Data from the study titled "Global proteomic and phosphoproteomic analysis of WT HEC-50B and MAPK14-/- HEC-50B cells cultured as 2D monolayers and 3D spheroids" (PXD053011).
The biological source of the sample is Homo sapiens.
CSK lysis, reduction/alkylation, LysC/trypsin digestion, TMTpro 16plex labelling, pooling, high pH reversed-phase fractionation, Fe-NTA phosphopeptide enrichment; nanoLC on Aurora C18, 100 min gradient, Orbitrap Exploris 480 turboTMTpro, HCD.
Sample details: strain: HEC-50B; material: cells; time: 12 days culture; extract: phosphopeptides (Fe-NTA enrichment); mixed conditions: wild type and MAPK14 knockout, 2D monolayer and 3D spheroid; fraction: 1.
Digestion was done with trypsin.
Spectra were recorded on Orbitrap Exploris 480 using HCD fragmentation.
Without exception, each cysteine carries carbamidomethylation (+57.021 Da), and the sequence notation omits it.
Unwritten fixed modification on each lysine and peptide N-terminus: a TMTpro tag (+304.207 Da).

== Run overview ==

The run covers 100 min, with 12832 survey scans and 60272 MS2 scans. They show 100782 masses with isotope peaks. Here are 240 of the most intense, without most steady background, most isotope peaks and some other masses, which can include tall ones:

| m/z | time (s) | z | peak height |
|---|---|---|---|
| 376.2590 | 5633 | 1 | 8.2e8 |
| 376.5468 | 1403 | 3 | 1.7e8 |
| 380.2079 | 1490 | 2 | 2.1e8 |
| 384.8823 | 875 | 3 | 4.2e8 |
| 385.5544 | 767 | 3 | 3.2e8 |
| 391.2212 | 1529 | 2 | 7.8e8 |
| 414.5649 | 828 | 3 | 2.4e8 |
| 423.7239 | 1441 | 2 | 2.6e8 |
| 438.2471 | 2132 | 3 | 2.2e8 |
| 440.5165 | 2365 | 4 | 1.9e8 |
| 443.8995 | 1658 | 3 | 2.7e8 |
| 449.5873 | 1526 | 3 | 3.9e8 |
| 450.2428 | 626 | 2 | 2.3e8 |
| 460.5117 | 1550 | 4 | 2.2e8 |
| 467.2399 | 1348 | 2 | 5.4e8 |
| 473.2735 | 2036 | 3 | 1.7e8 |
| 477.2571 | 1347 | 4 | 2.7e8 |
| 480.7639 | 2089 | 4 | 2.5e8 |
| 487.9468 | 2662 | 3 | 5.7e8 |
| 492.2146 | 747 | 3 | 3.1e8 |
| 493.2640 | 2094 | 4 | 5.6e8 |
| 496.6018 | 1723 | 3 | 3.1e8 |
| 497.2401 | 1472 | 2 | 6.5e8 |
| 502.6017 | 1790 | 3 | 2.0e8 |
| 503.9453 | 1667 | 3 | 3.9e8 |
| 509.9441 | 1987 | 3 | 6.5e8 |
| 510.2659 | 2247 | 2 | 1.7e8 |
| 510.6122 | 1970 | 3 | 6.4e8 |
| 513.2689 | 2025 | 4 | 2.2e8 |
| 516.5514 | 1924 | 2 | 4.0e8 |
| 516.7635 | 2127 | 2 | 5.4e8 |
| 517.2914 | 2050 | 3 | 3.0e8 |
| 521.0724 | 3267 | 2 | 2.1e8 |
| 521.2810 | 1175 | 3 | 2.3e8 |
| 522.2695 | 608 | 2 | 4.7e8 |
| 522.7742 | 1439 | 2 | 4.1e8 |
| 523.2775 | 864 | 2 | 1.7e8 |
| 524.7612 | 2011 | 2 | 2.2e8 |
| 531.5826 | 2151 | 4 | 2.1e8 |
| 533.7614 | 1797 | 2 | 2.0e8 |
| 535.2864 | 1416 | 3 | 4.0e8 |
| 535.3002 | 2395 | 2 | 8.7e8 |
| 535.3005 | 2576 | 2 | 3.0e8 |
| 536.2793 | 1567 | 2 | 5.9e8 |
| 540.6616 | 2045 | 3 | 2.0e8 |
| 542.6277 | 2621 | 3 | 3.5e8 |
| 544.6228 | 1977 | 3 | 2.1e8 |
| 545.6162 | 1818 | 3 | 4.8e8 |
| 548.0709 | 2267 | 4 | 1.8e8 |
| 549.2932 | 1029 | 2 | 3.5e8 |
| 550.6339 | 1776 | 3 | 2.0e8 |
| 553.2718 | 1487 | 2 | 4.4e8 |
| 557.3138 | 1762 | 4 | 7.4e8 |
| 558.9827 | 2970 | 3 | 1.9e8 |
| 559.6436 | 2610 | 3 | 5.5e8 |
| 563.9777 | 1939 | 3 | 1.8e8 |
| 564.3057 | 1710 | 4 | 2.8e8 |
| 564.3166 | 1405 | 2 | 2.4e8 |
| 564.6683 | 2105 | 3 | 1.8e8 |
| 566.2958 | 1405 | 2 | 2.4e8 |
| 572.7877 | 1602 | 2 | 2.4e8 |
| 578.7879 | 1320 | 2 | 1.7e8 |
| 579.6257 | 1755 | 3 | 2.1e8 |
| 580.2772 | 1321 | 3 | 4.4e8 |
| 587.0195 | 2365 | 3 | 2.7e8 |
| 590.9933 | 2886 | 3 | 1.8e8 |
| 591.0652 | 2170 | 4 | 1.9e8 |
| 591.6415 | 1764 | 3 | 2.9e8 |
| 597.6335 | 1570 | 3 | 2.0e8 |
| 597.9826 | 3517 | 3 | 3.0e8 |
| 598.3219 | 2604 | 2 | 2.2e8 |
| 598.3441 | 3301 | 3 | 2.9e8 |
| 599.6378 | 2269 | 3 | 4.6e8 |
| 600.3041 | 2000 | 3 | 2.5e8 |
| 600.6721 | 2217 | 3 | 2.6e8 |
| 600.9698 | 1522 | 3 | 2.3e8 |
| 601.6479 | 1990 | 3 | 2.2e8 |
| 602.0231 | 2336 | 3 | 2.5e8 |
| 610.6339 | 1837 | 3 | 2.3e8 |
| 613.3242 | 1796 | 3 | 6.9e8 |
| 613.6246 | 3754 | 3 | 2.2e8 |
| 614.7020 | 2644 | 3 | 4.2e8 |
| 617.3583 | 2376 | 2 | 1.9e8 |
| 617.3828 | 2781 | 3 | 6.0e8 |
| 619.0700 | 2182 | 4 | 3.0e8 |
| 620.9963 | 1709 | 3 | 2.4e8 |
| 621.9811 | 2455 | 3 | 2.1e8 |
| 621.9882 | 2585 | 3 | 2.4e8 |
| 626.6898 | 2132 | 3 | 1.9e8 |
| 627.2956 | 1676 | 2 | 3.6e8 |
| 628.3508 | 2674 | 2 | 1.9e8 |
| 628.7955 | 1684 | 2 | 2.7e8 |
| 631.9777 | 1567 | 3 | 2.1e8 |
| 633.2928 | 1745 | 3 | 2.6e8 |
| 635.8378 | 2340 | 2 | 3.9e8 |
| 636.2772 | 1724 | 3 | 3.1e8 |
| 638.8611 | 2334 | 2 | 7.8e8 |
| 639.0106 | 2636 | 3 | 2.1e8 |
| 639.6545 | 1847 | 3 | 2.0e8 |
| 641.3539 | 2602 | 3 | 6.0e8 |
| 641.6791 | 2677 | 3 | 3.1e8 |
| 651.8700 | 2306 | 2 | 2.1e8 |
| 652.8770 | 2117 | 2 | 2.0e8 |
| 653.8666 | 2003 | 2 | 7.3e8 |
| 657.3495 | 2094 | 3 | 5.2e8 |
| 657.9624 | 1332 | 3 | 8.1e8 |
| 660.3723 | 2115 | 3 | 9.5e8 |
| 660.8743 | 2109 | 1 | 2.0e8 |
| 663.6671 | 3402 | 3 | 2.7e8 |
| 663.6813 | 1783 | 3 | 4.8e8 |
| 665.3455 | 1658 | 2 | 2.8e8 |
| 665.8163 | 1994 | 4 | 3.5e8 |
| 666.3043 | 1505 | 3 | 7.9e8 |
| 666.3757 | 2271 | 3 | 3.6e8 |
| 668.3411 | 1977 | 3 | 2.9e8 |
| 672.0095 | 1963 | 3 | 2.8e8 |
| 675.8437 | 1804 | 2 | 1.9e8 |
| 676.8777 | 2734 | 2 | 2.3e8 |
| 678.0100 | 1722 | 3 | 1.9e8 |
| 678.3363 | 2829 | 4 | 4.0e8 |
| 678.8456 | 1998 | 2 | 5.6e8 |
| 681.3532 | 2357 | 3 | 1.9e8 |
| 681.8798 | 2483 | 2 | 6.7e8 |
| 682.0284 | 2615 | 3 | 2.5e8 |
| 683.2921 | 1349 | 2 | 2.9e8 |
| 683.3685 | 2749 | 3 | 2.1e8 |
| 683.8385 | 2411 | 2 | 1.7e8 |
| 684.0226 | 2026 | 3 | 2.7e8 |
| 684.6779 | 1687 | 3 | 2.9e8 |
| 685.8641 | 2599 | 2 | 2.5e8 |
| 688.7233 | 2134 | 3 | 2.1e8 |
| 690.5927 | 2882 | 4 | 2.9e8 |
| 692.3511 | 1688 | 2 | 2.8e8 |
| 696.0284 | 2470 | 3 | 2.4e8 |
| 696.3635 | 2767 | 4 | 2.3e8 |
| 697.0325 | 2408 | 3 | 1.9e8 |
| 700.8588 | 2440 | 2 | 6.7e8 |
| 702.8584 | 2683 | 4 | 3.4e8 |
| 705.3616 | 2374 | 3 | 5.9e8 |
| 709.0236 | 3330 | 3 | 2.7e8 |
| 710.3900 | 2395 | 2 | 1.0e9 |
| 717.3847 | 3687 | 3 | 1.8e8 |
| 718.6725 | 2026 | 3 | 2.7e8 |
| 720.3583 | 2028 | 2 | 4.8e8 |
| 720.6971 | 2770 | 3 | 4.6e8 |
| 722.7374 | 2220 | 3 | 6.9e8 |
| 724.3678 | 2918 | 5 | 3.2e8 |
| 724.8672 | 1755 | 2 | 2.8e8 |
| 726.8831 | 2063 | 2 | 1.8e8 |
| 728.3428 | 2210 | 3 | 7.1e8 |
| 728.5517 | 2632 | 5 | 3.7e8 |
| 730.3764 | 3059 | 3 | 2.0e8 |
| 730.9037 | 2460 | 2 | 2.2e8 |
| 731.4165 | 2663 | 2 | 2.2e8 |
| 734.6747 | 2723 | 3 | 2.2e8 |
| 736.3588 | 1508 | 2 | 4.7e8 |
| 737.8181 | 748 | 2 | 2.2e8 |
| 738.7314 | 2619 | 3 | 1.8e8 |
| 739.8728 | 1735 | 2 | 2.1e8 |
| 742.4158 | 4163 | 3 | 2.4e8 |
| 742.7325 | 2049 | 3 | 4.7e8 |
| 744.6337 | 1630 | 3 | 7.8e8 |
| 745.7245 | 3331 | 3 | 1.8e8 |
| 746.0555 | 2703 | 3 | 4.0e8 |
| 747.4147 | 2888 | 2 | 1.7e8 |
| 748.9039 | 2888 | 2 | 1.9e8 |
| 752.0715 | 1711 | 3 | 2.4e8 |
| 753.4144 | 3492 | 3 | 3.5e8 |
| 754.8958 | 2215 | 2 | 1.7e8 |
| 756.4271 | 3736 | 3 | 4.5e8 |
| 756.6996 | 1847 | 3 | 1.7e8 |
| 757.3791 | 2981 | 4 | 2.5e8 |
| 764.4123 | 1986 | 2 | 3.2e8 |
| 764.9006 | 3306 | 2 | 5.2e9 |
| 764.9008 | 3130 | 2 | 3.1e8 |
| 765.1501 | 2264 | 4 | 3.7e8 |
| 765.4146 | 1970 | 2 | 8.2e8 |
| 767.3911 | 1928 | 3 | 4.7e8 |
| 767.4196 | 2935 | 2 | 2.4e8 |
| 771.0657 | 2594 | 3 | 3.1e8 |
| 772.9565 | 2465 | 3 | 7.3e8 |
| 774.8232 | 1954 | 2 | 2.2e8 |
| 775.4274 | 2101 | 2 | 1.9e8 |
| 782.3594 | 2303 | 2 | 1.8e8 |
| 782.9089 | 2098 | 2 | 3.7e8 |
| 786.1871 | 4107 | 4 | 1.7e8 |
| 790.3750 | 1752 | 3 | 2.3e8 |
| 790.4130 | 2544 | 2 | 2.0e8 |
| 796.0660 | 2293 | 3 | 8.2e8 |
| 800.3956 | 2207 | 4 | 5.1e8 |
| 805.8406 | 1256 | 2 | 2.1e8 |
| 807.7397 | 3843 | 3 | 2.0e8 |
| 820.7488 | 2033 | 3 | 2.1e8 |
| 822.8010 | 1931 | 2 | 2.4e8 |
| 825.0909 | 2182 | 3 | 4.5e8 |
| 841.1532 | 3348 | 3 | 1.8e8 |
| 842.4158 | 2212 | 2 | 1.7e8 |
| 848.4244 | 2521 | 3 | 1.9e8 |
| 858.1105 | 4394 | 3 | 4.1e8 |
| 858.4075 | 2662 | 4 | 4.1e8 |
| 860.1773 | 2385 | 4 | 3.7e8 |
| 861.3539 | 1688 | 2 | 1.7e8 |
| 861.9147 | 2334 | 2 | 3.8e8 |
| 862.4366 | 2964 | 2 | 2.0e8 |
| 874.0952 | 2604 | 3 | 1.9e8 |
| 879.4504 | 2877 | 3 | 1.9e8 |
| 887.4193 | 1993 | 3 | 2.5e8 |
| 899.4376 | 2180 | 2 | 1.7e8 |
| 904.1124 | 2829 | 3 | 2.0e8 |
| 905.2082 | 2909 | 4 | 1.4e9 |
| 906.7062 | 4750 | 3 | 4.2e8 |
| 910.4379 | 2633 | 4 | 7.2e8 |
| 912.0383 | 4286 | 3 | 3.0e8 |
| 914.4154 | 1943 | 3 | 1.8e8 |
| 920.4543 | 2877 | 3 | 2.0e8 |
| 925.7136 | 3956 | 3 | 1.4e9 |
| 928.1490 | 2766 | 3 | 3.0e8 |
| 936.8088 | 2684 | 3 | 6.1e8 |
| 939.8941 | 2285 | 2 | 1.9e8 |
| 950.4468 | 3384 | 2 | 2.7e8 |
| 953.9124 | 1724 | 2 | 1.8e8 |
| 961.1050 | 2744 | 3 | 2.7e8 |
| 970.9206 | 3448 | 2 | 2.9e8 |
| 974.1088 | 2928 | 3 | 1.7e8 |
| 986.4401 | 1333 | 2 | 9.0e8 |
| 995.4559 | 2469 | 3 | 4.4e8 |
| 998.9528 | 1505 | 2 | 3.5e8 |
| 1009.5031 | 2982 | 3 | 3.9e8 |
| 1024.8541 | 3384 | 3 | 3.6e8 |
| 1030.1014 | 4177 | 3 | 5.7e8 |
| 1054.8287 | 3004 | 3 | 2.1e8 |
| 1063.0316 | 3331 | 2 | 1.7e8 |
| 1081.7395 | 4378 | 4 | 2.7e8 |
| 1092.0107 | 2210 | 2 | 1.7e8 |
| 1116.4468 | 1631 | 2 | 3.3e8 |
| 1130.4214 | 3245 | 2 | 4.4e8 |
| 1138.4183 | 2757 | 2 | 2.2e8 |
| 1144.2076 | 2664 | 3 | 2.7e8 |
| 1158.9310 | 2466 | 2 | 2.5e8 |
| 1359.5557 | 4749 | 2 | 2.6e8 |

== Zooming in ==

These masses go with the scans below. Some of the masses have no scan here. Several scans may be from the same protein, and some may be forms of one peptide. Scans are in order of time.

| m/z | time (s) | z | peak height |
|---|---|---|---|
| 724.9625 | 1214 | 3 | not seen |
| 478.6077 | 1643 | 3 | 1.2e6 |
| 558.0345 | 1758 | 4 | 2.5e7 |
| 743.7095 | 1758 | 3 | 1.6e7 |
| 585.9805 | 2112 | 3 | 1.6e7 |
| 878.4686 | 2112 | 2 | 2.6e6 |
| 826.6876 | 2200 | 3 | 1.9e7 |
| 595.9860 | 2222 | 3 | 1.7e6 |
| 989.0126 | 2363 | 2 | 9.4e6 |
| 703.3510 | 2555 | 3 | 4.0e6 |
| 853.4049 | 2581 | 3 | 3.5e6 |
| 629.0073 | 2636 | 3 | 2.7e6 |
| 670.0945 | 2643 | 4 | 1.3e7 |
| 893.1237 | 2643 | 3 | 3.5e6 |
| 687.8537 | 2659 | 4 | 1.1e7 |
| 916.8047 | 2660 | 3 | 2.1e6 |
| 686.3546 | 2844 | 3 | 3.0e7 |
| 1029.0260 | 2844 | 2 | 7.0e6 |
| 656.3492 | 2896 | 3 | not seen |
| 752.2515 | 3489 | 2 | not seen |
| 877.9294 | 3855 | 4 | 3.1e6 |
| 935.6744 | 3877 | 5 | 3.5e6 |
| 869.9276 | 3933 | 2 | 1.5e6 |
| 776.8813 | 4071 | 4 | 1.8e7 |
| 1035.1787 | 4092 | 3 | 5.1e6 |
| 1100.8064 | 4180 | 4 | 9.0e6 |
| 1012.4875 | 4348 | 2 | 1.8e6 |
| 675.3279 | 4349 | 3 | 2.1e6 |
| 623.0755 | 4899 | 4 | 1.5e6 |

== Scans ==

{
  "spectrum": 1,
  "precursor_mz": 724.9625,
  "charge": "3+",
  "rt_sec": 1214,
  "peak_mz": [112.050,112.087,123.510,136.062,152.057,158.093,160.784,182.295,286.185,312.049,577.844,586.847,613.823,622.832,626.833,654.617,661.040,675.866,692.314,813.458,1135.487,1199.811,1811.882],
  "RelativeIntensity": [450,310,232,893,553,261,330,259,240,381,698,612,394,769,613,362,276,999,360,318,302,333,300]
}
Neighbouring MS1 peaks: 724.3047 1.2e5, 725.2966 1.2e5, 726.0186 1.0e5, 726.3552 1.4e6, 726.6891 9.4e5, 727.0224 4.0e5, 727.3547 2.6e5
Best match: unknown

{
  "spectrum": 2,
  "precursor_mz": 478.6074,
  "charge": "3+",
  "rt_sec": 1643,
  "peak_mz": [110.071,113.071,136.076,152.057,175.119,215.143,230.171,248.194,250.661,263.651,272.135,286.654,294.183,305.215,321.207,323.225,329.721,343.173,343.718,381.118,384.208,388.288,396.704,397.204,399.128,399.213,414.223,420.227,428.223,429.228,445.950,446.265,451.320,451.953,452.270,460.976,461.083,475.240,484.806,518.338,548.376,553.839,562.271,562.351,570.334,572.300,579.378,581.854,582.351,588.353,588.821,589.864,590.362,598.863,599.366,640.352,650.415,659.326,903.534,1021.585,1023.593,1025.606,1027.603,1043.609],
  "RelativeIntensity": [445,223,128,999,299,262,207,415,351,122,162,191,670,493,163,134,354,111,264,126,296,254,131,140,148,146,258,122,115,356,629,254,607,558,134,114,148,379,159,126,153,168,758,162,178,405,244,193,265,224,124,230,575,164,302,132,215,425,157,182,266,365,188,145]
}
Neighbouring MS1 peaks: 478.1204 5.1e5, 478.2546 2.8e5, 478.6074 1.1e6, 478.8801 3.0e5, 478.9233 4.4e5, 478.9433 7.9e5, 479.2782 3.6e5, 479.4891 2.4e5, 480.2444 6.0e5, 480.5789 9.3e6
Best match: RGS(+79.97)VAQK
Probability correct: 99%
Protein: Inactive tyrosine-protein kinase PEAK1 (PEAK1, Q9H792)
Explained peaks: 451.320: y1; 579.378: y2; 650.415: y3; 518.338: b2; 343.173: b3(2+); 428.223: b5(2+); 562.351: y2-17; 294.183: b3-98(2+); 343.718: b4-98(2+); 445.950: parent-98(3+); 305.215: cleaved tag

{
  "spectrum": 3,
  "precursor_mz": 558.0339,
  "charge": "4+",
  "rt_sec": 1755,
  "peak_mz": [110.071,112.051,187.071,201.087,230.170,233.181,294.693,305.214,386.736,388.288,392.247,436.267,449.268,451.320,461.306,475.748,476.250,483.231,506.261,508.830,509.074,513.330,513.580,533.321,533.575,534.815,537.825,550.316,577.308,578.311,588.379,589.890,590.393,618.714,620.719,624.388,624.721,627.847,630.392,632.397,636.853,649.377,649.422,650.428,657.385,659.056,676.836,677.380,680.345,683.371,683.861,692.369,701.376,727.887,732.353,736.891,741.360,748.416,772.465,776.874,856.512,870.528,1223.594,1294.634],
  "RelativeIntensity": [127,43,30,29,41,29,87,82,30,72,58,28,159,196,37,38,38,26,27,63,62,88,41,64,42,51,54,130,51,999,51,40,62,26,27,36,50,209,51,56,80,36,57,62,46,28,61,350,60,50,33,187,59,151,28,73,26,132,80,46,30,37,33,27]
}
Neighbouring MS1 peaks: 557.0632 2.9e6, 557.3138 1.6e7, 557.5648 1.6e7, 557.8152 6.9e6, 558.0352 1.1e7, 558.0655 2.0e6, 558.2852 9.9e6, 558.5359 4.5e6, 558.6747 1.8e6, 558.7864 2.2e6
Best match: SGEVAEGEARS(+79.97)PSHK
Probability correct: 99%
Protein: E3 SUMO-protein ligase CBX4 (CBX4, O00257)
Explained peaks: 451.320: y1; 588.379: y2; 294.693: y2(2+); 772.465: y4; 386.736: y4(2+); 676.836: y9(2+); 741.360: y10(2+); 776.874: y11(2+); 392.247: b1; 449.268: b2; 578.311: b3; 677.380: b4; 748.416: b5; 534.815: y7-98(2+); 627.847: y9-98(2+); 692.369: y10-98(2+); 732.353: y10-18(2+); 727.887: y11-98(2+); 680.345: b11-98(2+); 550.316: a3; 187.071: internal-GE; 201.087: internal-AE; 110.071: H immonium; 305.214: cleaved tag

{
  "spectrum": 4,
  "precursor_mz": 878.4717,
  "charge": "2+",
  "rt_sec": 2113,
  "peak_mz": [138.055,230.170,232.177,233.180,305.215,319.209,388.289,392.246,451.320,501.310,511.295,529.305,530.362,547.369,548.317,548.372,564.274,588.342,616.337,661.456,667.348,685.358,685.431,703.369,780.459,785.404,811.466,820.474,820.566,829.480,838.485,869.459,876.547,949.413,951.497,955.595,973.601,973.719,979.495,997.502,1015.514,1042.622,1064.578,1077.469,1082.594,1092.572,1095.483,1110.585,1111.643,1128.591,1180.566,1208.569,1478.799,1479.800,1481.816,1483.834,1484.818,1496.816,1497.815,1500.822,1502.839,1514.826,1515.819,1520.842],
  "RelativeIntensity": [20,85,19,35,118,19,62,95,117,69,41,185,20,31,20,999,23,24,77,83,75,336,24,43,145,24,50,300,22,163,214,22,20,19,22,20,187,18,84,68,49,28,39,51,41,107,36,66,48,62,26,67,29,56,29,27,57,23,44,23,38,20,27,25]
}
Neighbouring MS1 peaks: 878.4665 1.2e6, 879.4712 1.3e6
Best match: SHSS(+79.97)PSQIPK
Probability correct: 99%
Protein: Inactive tyrosine-protein kinase PEAK1 (PEAK1, Q9H792)
Explained peaks: 451.320: y1; 548.372: y2; 661.456: y3; 876.547: y5; 973.601: y6; 392.246: b1; 529.305: b2; 616.337: b3; 1095.483: b7; 1208.569: b8; 530.362: y2-18; 955.595: y6-18; 1042.622: y7-98; 511.295: b2-18; 685.358: b4-98; 949.413: b6-18; 997.502: b7-98; 1077.469: b7-18; 1110.585: b8-98; 501.310: a2; 588.342: a3; 1180.566: a8; 829.480: parent-98(2+); 869.459: parent-18(2+); 305.215: cleaved tag

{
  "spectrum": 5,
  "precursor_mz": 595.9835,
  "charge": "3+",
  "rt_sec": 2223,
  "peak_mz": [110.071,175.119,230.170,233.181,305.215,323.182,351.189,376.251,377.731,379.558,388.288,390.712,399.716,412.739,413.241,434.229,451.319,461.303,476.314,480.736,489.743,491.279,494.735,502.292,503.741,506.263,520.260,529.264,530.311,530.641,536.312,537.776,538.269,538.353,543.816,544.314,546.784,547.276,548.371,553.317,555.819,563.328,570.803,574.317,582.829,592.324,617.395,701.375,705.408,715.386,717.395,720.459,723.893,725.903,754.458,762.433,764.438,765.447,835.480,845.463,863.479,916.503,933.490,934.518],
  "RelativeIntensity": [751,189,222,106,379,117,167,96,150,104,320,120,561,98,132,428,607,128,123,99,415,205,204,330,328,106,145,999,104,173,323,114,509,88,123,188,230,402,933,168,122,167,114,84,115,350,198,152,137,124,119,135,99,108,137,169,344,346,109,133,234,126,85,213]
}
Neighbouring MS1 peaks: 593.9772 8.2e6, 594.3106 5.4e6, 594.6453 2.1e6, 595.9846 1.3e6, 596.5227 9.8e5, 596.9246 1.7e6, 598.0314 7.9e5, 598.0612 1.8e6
Best match: ADTLGTAHS(+79.97)PK
Probability correct: 99%
Protein: Probable E3 ubiquitin-protein ligase IRF2BPL (IRF2BPL, Q9H1B7)
Explained peaks: 451.319: y1; 548.371: y2; 376.251: b1; 491.279: b2; 592.324: b3; 705.408: b4; 762.433: b5; 863.479: b6; 934.518: b7; 617.395: y3-98; 754.458: y4-98; 377.731: y4-98(2+); 574.317: b3-18; 845.463: b6-18; 916.503: b7-18; 570.803: b9-98(2+); 835.480: a6; 563.328: parent-98(3+); 110.071: H immonium; 305.215: cleaved tag

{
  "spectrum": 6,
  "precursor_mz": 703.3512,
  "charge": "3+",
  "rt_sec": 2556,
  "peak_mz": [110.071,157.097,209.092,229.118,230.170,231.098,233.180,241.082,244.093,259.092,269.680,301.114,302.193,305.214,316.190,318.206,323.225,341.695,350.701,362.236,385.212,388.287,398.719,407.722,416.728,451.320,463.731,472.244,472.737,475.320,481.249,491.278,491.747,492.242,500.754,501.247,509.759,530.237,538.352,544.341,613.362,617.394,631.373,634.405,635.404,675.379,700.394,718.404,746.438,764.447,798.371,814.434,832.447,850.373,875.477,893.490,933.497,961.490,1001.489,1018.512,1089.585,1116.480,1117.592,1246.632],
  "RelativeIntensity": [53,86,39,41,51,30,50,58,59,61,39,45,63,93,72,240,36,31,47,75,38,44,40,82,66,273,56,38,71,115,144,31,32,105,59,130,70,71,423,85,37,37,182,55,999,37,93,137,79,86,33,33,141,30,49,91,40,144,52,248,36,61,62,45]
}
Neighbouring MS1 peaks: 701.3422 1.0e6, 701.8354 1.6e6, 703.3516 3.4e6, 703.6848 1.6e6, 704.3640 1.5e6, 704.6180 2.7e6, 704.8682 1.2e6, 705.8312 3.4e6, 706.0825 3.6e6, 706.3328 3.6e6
Best match: GIS(+79.97)SSNEGVEEPSK
Probability correct: 85%
Also possible: GISS(+79.97)SNEGVEEPSK, probability 10%
Protein: CDKN2A-interacting protein (CDKN2AIP, Q9NXV6)
Explained peaks (top candidate): 451.320: y1; 538.352: y2; 269.680: y2(2+); 635.404: y3; 318.206: y3(2+); 764.447: y4; 893.490: y5; 362.236: b1; 475.320: b2; 1116.480: b8; 617.394: y3-18; 746.438: y4-18; 875.477: y5-18; 544.341: b3-98; 631.373: b4-98; 718.404: b5-98; 798.371: b5-18; 832.447: b6-98; 961.490: b7-98; 1018.512: b8-98; 1246.632: b10-98; 157.097: internal-GV; 229.118: internal-VE; 231.098: internal-EE-28; 241.082: internal-EE-18; 244.093: internal-NE; 259.092: internal-EE; 301.114: internal-NEG; 305.214: cleaved tag

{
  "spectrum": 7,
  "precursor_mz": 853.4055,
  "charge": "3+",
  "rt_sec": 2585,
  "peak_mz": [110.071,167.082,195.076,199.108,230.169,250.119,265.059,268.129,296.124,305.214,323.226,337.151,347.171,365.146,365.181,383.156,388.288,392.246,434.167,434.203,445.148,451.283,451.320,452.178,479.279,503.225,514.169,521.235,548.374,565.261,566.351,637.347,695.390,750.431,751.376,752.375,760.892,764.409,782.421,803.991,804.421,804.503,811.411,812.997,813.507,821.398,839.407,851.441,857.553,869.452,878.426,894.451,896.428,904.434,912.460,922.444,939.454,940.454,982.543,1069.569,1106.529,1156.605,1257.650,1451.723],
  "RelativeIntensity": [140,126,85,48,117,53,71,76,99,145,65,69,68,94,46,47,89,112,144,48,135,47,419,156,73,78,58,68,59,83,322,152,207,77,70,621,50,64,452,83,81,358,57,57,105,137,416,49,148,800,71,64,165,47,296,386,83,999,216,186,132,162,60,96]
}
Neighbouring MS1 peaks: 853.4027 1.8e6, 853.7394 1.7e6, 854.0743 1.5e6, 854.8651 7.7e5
Best match: SSSADSTPS(+79.97)PTSSLSSEDK
Probability correct: 98%
Protein: Protein Daple (CCDC88C, Q9P219)
Explained peaks: 451.320: y1; 566.351: y2; 695.390: y3; 782.421: y4; 869.452: y5; 982.543: y6; 1069.569: y7; 1156.605: y8; 1257.650: y9; 392.246: b1; 479.279: b2; 637.347: b4; 752.375: b5; 839.407: b6; 940.454: b7; 764.409: y4-18; 851.441: y5-18; 760.892: y12-98(2+); 811.411: y13-98(2+); 821.398: b6-18; 922.444: b7-18; 1106.529: b9-98; 451.283: a2; 912.460: a7; 199.108: internal-TP; 265.059: internal-PS(+79.97); 305.214: cleaved tag

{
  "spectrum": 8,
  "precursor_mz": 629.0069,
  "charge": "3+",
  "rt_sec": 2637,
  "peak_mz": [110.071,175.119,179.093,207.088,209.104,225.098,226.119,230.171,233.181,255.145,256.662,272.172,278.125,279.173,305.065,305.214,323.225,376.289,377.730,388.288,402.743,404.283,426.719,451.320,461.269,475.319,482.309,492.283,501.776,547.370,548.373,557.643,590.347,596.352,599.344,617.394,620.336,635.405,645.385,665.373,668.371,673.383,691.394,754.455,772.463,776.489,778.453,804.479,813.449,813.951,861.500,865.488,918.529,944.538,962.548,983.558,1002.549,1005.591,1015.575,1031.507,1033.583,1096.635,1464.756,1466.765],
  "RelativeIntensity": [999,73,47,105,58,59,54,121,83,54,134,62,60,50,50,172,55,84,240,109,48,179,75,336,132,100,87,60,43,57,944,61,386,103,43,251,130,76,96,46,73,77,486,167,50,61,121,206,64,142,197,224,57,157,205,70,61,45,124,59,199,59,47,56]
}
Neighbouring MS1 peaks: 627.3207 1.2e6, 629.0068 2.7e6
Compared with scan 5, the neutral mass is about 99.07 Da heavier. Shared peaks include that scan's y1 and y2. Shifted by that mass: that scan's b1 to 475.319 (b2 here), b2 to 590.347 (b3 here), b3 to 691.394 (b4 here), b4 to 804.479 (b5 here), b5 to 861.500 (b6 here).
Best match: VADTLGTAHS(+79.97)PK
Probability correct: 99%
Protein: Probable E3 ubiquitin-protein ligase IRF2BPL (IRF2BPL, Q9H1B7)
Explained peaks: 451.320: y1; 548.373: y2; 426.719: y4(2+); 404.283: b1; 475.319: b2; 590.347: b3; 691.394: b4; 804.479: b5; 861.500: b6; 962.548: b7; 1033.583: b8; 617.394: y3-98; 754.455: y4-98; 377.730: y4-98(2+); 983.558: y7-98; 492.283: y7-98(2+); 1096.635: y8-98; 599.344: y9-98(2+); 673.383: b4-18; 944.538: b7-18; 1015.575: b8-18; 620.336: b10-98(2+); 376.289: a1; 776.489: a5; 1005.591: a8; 596.352: parent-98(3+); 209.104: internal-AH; 305.065: internal-HS(+79.97); 110.071: H immonium; 305.214: cleaved tag

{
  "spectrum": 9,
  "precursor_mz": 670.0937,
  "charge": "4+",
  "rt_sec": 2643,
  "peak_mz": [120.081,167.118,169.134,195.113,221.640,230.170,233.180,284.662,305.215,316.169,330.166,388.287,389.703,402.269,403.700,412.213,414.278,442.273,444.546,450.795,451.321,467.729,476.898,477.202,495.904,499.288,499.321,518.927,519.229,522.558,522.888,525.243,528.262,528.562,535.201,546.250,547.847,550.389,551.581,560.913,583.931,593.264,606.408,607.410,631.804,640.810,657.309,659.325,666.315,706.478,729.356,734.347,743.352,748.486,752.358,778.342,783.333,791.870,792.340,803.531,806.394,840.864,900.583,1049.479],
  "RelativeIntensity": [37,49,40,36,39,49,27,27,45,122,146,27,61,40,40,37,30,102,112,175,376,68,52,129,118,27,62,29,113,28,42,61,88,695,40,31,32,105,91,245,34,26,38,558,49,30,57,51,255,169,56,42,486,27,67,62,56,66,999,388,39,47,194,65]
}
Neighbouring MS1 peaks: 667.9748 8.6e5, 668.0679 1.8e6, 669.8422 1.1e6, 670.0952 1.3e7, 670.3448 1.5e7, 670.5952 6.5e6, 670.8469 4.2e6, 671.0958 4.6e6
Best match: HGCFQDGRS(+79.97)PGPPPPVGVK
Probability correct: 99%
Protein: Probable E3 ubiquitin-protein ligase IRF2BPL (IRF2BPL, Q9H1B7)
Explained peaks: 451.321: y1; 550.389: y2; 607.410: y3; 706.478: y4; 803.531: y5; 402.269: y5(2+); 900.583: y6; 450.795: y6(2+); 499.321: y7(2+); 547.847: y8(2+); 442.273: b1; 221.640: b1(2+); 659.325: b3; 330.166: b3(2+); 806.394: b4; 403.700: b4(2+); 467.729: b5(2+); 1049.479: b6; 525.243: b6(2+); 631.804: b8(2+); 477.202: b9(3+); 792.340: b11(2+); 528.562: b11(3+); 840.864: b12(2+); 560.913: b12(3+); 593.264: b13(3+); 666.315: b9-98(2+); 743.352: b11-98(2+); 783.333: b11-18(2+); 414.278: a1; 167.118: internal-PP-28; 195.113: internal-PP; 120.081: F immonium; 305.215: cleaved tag

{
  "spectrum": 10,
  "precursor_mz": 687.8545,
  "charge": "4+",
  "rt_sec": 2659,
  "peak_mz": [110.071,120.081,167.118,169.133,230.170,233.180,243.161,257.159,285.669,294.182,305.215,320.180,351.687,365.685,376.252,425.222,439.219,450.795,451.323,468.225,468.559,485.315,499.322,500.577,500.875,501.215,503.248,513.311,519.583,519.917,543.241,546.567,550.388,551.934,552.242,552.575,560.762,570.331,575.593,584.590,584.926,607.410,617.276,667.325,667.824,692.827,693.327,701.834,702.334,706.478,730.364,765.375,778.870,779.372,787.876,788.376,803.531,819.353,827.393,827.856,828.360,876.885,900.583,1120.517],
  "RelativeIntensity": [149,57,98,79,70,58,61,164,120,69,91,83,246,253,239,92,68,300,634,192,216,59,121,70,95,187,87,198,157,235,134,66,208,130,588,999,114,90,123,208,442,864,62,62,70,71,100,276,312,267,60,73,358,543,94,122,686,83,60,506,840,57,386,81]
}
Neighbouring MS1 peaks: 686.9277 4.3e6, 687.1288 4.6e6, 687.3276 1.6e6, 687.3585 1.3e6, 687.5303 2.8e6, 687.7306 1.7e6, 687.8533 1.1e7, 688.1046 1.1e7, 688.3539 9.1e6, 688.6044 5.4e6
Against scan 9, this peptide measures about 71.04 Da heavier. Shared peaks include scan 9's y1, y2, y3, y4, y5, y6, y6(2+) and y7(2+). Shifted by that mass, divided by the ion's charge: scan 9's b1 to 513.311 (b2 here), b1(2+) to 257.159 (b2(2+) here), b3 to 730.364 (b4 here), b3(2+) to 365.685 (b4(2+) here), b4(2+) to 439.219 (b5(2+) here).
Best match: AHGCFQDGRS(+79.97)PGPPPPVGVK
Probability correct: 99%
Protein: Probable E3 ubiquitin-protein ligase IRF2BPL (IRF2BPL, Q9H1B7)
Explained peaks: 451.323: y1; 550.388: y2; 607.410: y3; 706.478: y4; 803.531: y5; 900.583: y6; 450.795: y6(2+); 499.322: y7(2+); 376.252: b1; 513.311: b2; 257.159: b2(2+); 570.331: b3; 285.669: b3(2+); 730.364: b4; 365.685: b4(2+); 439.219: b5(2+); 503.248: b6(2+); 1120.517: b7; 560.762: b7(2+); 667.325: b9(2+); 827.856: b12(2+); 552.242: b12(3+); 584.590: b13(3+); 701.834: b10-98(2+); 778.870: b12-98(2+); 819.353: b12-17(2+); 827.393: b13-98(2+); 485.315: a2; 294.182: internal-PPV; 110.071: H immonium; 120.081: F immonium; 305.215: cleaved tag; 552.575: b12(3+)+i; 667.824: b9(2+)+i; 702.334: b10-98(2+)+i; 779.372: b12-98(2+)+i; 828.360: b12(2+)+i

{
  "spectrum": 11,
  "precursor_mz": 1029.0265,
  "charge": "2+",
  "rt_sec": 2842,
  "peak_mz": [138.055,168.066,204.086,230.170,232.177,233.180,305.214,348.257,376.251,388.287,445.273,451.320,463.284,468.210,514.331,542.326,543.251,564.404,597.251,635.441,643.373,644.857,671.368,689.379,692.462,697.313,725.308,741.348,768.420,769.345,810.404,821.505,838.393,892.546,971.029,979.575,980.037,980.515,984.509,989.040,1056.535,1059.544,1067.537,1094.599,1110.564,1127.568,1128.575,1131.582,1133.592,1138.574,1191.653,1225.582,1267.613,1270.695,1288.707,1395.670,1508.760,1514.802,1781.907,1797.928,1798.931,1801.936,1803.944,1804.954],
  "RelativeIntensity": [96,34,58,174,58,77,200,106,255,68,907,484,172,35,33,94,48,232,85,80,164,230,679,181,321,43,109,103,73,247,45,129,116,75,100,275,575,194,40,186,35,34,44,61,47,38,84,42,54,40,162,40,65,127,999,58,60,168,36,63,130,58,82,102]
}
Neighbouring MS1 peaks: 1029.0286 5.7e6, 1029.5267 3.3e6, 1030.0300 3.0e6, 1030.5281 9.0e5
Best match: AS(+79.97)PEPPDSAEGALK
Probability correct: 99%
Protein: Probable E3 ubiquitin-protein ligase IRF2BPL (IRF2BPL, Q9H1B7)
Explained peaks: 451.320: y1; 564.404: y2; 635.441: y3; 692.462: y4; 821.505: y5; 892.546: y6; 979.575: y7; 1094.599: y8; 1191.653: y9; 1288.707: y10; 644.857: y10(2+); 1514.802: y12; 376.251: b1; 543.251: b2; 769.345: b4; 1270.695: y10-18; 445.273: b2-98; 542.326: b3-98; 671.368: b4-98; 768.420: b5-98; 1067.537: b8-98; 1138.574: b9-98; 1267.613: b10-98; 1395.670: b12-98; 1508.760: b13-98; 348.257: a1; 741.348: a4; 980.037: parent-98(2+); 468.210: internal-PPDSA; 597.251: internal-PPDSAE; 305.214: cleaved tag

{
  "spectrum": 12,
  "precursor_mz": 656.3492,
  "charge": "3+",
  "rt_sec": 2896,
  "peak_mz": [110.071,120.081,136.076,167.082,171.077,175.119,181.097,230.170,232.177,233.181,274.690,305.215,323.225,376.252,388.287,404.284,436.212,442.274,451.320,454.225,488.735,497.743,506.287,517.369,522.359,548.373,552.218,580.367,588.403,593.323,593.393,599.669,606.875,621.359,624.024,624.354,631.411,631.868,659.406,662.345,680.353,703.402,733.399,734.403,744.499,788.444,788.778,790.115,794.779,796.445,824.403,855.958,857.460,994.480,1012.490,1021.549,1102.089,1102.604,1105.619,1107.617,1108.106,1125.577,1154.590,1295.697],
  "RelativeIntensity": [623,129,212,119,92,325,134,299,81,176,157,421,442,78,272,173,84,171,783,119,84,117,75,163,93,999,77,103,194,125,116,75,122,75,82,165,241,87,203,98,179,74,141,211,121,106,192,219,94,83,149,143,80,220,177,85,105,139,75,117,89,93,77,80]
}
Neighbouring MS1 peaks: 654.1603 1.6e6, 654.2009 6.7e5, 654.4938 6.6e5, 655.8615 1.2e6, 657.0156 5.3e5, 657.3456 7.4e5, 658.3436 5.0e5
Best match: NSSSSGTSLLT(+79.97)PK
Probability correct: 99%
Protein: CDKN2A-interacting protein (CDKN2AIP, Q9NXV6)
Explained peaks: 451.320: y1; 548.373: y2; 274.690: y2(2+); 506.287: b2; 593.323: b3; 680.353: b4; 824.403: b6; 1012.490: b8; 1125.577: b9; 631.411: y3-98; 744.499: y4-98; 662.345: b4-18; 994.480: b8-18; 305.215: cleaved tag

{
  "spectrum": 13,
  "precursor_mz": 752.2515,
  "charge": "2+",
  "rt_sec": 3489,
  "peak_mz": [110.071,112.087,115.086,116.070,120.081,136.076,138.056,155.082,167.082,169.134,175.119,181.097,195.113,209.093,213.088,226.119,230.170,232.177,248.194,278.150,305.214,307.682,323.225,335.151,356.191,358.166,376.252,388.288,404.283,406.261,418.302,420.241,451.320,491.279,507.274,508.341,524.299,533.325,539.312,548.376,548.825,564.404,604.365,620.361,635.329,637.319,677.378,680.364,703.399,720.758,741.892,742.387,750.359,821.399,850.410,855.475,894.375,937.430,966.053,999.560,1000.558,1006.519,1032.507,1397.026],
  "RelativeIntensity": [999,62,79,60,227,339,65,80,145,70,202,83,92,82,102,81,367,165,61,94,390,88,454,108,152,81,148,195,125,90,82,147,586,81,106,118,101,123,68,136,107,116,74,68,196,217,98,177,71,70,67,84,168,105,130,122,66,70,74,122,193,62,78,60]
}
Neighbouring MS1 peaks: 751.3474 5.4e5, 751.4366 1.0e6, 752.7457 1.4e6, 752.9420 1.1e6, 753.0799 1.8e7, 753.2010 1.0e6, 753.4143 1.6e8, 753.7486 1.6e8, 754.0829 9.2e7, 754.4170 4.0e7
Best match: no peptide assigned

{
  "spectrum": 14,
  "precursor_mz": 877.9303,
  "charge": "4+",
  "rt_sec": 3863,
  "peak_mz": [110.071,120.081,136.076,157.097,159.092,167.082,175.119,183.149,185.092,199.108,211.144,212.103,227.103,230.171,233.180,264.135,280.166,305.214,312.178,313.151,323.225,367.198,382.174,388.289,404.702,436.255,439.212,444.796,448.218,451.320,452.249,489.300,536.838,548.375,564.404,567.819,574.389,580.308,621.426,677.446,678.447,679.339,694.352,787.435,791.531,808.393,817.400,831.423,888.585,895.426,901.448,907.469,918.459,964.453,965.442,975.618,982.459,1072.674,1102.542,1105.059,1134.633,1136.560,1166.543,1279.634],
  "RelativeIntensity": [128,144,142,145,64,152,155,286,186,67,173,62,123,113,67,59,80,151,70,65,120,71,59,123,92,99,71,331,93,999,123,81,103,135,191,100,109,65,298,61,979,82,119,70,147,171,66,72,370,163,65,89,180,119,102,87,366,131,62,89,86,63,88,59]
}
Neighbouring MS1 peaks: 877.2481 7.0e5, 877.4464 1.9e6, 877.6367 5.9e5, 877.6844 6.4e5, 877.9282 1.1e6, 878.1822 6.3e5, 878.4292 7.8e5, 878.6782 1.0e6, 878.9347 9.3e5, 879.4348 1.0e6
Best match: unknown

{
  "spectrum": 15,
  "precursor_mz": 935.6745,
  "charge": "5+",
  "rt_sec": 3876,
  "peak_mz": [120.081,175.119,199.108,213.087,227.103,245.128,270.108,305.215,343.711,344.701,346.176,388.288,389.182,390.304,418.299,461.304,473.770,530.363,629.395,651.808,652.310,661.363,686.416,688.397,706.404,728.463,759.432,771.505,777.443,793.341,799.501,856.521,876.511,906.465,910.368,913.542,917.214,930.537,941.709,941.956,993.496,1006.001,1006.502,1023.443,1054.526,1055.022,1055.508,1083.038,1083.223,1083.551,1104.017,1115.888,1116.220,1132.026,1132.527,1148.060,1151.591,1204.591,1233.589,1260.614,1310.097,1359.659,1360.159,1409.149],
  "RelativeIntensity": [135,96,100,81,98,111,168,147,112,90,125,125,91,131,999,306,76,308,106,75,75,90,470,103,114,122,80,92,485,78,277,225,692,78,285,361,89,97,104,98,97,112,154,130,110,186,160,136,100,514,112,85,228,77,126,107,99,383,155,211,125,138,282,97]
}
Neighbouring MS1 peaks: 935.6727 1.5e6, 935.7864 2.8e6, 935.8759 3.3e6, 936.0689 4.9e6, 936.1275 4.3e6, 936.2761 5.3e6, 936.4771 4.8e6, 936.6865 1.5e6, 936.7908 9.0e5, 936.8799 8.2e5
Best match: LPNGLGGPN(+0.98)GFPKPTPEEGPPELNRQS(+79.97)PNSSSAAASVASR
Probability correct: 80%
Also possible: LPNGLGGPNGFPKPTPEEGPPELNRQS(+79.97)PNSSSAAASVASR at M+1, probability 5%
Protein: Probable E3 ubiquitin-protein ligase IRF2BPL (IRF2BPL, Q9H1B7)
Explained peaks (top candidate): 175.119: y1; 661.363: y7; 906.465: y10; 993.496: y11; 1204.591: y13; 1132.026: y22(2+); 1115.888: y29(3+); 418.299: b1; 629.395: b3; 686.416: b4; 799.501: b5; 856.521: b6; 913.542: b7; 1006.001: y20-98(2+); 1054.526: y21-98(2+); 1083.038: y22-98(2+); 1260.614: y25-98(2+); 1359.659: y27-98(2+); 390.304: a1; 771.505: a5; 199.108: internal-PT; 213.087: internal-PN(+0.98); 227.103: internal-PE; 245.128: internal-FP; 270.108: internal-GPN(+0.98); 530.363: internal-PK; 728.463: internal-PKPT; 120.081: F immonium; 305.215: cleaved tag; 1006.502: y20-98(2+)+i; 1055.022: y21-98(2+)+i; 1116.220: y29(3+)+i; 1132.527: y22(2+)+i; 1360.159: y27-98(2+)+i

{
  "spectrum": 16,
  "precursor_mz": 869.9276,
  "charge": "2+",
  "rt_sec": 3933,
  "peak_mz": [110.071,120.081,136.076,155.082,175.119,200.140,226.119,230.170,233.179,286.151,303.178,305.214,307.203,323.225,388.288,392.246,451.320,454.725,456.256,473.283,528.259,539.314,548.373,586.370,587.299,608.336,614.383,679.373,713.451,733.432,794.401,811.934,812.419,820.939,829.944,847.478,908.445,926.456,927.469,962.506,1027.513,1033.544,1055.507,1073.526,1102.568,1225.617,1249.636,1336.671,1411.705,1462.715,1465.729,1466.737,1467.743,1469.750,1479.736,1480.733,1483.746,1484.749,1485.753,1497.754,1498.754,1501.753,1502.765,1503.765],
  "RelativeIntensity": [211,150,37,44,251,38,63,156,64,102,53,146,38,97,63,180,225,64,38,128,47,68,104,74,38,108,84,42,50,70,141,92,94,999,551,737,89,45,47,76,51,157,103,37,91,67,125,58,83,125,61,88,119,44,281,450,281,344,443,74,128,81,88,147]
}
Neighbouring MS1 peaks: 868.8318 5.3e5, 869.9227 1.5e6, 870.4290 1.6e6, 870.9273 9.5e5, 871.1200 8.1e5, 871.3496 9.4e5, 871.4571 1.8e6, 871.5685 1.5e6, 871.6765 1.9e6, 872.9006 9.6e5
Best match: SFS(+79.97)ADNFIGIQR
Probability correct: 99%
Protein: Cyclin-Y-like protein 1 (CCNYL1, Q8N7R7)
Explained peaks: 175.119: y1; 303.178: y2; 473.283: y4; 586.370: y5; 733.432: y6; 847.478: y7; 962.506: y8; 1033.544: y9; 392.246: b1; 539.314: b2; 286.151: y2-17; 456.256: y4-17; 1102.568: y10-98; 1249.636: y11-98; 608.336: b3-98; 679.373: b4-98; 794.401: b5-98; 908.445: b6-98; 1055.507: b7-98; 1225.617: b9-98; 820.939: parent-98(2+); 120.081: F immonium; 305.214: cleaved tag

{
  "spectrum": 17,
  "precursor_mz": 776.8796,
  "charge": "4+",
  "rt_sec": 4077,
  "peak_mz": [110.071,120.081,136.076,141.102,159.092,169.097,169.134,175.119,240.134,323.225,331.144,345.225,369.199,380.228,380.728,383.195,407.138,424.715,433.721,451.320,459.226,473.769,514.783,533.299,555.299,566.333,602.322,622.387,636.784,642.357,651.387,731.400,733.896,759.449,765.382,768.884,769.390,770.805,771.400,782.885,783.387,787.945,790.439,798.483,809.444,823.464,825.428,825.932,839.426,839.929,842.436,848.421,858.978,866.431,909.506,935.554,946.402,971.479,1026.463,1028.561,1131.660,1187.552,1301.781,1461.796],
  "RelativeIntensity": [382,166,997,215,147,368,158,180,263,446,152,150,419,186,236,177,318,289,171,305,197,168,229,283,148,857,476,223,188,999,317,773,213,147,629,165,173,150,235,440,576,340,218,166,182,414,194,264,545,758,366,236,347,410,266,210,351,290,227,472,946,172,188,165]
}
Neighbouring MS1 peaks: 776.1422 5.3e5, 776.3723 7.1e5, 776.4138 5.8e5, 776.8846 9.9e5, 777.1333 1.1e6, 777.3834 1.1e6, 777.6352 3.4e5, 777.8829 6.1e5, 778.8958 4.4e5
Best match: WQRPSS(+79.97)PPPFLPAASEEAEPAEGLR at M+1
Probability correct: 70%
Also possible: WQRPS(+79.97)SPPPFLPAASEEAEPAEGLR at M+1, probability 20%
Protein: Taperin (TPRN, Q4KMQ1)
Explained peaks (top candidate): 175.119: y1; 345.225: y3; 642.357: y6; 771.400: y7; 842.436: y8; 971.479: y9; 1187.552: y11; 782.885: b10(2+); 839.426: b11(2+); 602.322: b2-17; 1028.561: b6-98; 514.783: b6-98(2+); 733.896: b10-98(2+); 790.439: b11-98(2+); 240.134: internal-PAA; 120.081: F immonium; 159.092: W immonium; 783.387: b10(2+)+i; 839.929: b11(2+)+i

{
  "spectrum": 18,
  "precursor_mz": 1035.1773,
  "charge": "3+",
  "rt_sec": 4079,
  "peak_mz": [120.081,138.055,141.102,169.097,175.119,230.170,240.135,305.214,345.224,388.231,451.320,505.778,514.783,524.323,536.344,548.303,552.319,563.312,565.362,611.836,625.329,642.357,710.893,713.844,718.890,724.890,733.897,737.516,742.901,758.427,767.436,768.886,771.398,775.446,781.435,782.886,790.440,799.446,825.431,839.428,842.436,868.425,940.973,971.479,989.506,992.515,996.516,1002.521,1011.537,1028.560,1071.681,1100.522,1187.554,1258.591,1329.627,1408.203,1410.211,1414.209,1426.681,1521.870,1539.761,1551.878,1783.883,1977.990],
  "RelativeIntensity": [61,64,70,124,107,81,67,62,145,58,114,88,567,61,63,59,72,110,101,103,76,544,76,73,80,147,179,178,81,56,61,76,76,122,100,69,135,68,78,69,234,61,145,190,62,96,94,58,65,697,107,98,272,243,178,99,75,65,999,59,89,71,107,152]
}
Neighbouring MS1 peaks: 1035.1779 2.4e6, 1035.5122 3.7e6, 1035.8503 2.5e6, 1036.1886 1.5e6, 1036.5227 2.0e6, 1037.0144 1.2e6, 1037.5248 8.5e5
Best match: WQRPSS(+79.97)PPPFLPAASEEAEPAEGLR
Probability correct: 95%
Protein: Taperin (TPRN, Q4KMQ1)
Explained peaks: 175.119: y1; 345.224: y3; 642.357: y6; 771.398: y7; 842.436: y8; 971.479: y9; 1100.522: y10; 1187.554: y11; 1258.591: y12; 1329.627: y13; 1426.681: y14; 713.844: y14(2+); 1539.761: y15; 1783.883: y17; 940.973: y18(2+); 1977.990: y19; 989.506: y19(2+); 775.446: b3; 388.231: b3(2+); 782.886: b10(2+); 839.428: b11(2+); 625.329: y6-17; 758.427: b3-17; 1028.560: b6-98; 514.783: b6-98(2+); 563.312: b7-98(2+); 611.836: b8-98(2+); 733.897: b10-98(2+); 790.440: b11-98(2+); 141.102: internal-PA-28; 169.097: internal-PA; 240.135: internal-PAA; 552.319: internal-PPPFL; 120.081: F immonium; 305.214: cleaved tag

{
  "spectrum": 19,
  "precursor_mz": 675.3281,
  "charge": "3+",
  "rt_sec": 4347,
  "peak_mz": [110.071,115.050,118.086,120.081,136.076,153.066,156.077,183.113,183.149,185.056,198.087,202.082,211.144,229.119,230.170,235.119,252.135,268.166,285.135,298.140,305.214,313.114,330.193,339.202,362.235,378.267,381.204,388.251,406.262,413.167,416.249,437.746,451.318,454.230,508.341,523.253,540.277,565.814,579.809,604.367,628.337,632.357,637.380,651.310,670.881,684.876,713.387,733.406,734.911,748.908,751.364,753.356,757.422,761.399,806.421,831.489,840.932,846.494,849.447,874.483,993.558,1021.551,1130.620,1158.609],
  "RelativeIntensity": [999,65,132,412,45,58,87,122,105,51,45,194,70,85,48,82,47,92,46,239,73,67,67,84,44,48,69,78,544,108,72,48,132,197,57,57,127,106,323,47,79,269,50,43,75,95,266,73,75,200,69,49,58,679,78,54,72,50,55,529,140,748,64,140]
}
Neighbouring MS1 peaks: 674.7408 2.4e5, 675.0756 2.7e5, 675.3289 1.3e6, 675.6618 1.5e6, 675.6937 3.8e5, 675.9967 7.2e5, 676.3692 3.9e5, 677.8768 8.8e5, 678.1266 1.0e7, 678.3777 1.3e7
Best match: TPEELFHPLGADS(+79.97)QV
Probability correct: 99%
Protein: Solute carrier family 2, facilitated glucose transporter member 1 (SLC2A1, P11166)
Explained peaks: 118.086: y1; 406.262: b1; 632.357: b3; 761.399: b4; 874.483: b5; 1021.551: b6; 1158.609: b7; 579.809: b7(2+); 628.337: b8(2+); 684.876: b9(2+); 713.387: b10(2+); 748.908: b11(2+); 806.421: b12(2+); 229.119: y2-17; 840.932: b13-98(2+); 378.267: a1; 604.367: a3; 733.406: a4; 846.494: a5; 993.558: a6; 1130.620: a7; 183.149: internal-PL-28; 211.144: internal-PL; 235.119: internal-HP; 268.166: internal-PLG; 285.135: internal-FH; 339.202: internal-PLGA; 454.230: internal-PLGAD; 753.356: internal-PEELFH; 110.071: H immonium; 120.081: F immonium; 305.214: cleaved tag

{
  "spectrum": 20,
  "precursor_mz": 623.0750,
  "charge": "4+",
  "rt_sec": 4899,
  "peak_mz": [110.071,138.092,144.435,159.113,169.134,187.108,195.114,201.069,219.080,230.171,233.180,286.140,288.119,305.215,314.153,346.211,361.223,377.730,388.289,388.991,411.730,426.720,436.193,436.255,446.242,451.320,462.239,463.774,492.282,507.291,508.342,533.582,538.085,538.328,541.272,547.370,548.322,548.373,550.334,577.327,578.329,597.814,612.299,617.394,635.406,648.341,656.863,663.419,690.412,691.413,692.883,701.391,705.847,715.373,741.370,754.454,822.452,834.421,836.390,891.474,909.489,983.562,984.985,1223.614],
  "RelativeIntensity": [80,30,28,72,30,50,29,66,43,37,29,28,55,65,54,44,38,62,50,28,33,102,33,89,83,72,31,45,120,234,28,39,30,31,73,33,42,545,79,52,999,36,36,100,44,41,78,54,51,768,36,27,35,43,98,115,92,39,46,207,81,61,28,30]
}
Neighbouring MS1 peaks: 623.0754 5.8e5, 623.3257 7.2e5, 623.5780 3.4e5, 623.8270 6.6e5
Relative to scan 8, the neutral mass is about 604.27 Da heavier. The peaks in common include scan 8's y1, y2 and y4(2+).
Best match: MAALMSVADTLGTAHS(+79.97)PK
Probability correct: 99%
Protein: Probable E3 ubiquitin-protein ligase IRF2BPL (IRF2BPL, Q9H1B7)
Explained peaks: 451.320: y1; 548.373: y2; 715.373: y3; 426.720: y4(2+); 462.239: y5(2+); 541.272: y7(2+); 597.814: y8(2+); 648.341: y9(2+); 705.847: y10(2+); 741.370: y11(2+); 834.421: y13(2+); 436.255: b1; 507.291: b2; 578.329: b3; 691.413: b4; 822.452: b5; 909.489: b6; 617.394: y3-98; 754.454: y4-98; 377.730: y4-98(2+); 463.774: y6-98(2+); 983.562: y7-98; 492.282: y7-98(2+); 656.863: y10-98(2+); 891.474: b6-18; 550.334: a3; 663.419: a4; 159.113: internal-SV-28; 187.108: internal-SV; 201.069: internal-MS-18; 219.080: internal-MS; 286.140: internal-VAD; 288.119: internal-ADT; 110.071: H immonium; 305.215: cleaved tag

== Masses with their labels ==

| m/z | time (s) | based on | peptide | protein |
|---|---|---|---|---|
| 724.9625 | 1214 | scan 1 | unlabelled | - |
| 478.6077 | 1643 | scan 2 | RGS(+79.97)VAQK | PEAK1 |
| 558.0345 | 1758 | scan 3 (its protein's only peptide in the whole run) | SGEVAEGEARS(+79.97)PSHK | CBX4 (rests on one peptide) |
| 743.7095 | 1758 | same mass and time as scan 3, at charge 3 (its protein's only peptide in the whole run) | SGEVAEGEARS(+79.97)PSHK | CBX4 (rests on one peptide) |
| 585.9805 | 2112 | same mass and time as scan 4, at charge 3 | SHSS(+79.97)PSQIPK | PEAK1 |
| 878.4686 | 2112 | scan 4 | SHSS(+79.97)PSQIPK | PEAK1 |
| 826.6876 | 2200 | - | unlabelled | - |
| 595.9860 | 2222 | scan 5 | ADTLGTAHS(+79.97)PK | IRF2BPL |
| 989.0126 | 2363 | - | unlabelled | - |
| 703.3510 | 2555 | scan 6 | GIS(+79.97)SSNEGVEEPSK (site uncertain) | CDKN2AIP |
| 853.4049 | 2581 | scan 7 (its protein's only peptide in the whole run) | SSSADSTPS(+79.97)PTSSLSSEDK | CCDC88C (rests on one peptide) |
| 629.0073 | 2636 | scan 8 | VADTLGTAHS(+79.97)PK | IRF2BPL |
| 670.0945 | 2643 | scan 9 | HGCFQDGRS(+79.97)PGPPPPVGVK | IRF2BPL |
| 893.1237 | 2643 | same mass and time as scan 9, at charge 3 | HGCFQDGRS(+79.97)PGPPPPVGVK | IRF2BPL |
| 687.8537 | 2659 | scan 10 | AHGCFQDGRS(+79.97)PGPPPPVGVK | IRF2BPL |
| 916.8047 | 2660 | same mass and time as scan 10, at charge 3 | AHGCFQDGRS(+79.97)PGPPPPVGVK | IRF2BPL |
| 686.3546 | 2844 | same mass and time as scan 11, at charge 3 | AS(+79.97)PEPPDSAEGALK | IRF2BPL |
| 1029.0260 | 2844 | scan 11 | AS(+79.97)PEPPDSAEGALK | IRF2BPL |
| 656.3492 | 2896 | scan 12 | NSSSSGTSLLT(+79.97)PK | CDKN2AIP |
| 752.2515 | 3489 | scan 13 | unlabelled | - |
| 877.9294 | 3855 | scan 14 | unlabelled | - |
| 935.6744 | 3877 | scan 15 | LPNGLGGPN(+0.98)GFPKPTPEEGPPELNRQS(+79.97)PNSSSAAASVASR (uncertain) | IRF2BPL |
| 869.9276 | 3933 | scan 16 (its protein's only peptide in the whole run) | SFS(+79.97)ADNFIGIQR | CCNYL1 (rests on one peptide) |
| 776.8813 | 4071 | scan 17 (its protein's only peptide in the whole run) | WQRPSS(+79.97)PPPFLPAASEEAEPAEGLR at M+1 (site uncertain) | TPRN (rests on one peptide) |
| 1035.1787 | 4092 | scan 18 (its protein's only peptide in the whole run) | WQRPSS(+79.97)PPPFLPAASEEAEPAEGLR | TPRN (rests on one peptide) |
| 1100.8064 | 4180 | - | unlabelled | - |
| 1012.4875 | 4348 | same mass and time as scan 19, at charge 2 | TPEELFHPLGADS(+79.97)QV | SLC2A1 |
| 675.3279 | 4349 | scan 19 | TPEELFHPLGADS(+79.97)QV | SLC2A1 |
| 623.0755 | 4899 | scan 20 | MAALMSVADTLGTAHS(+79.97)PK | IRF2BPL |

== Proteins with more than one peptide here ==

- Scans 2 and 4: 2 peptides of Inactive tyrosine-protein kinase PEAK1 (PEAK1, Q9H792). These scans cover residues 699-705 and 1033-1042 of its 1746 residues.
- Scans 5, 8, 9, 10, 11, 15 and 20: 7 peptides of Probable E3 ubiquitin-protein ligase IRF2BPL (IRF2BPL, Q9H1B7). These scans cover residues 60-79, 189-228, 546-559 and 624-641 of its 796 residues.
- Scans 6 and 12: 2 peptides of CDKN2A-interacting protein (CDKN2AIP, Q9NXV6). These scans cover residues 129-142 and 336-348 of its 580 residues.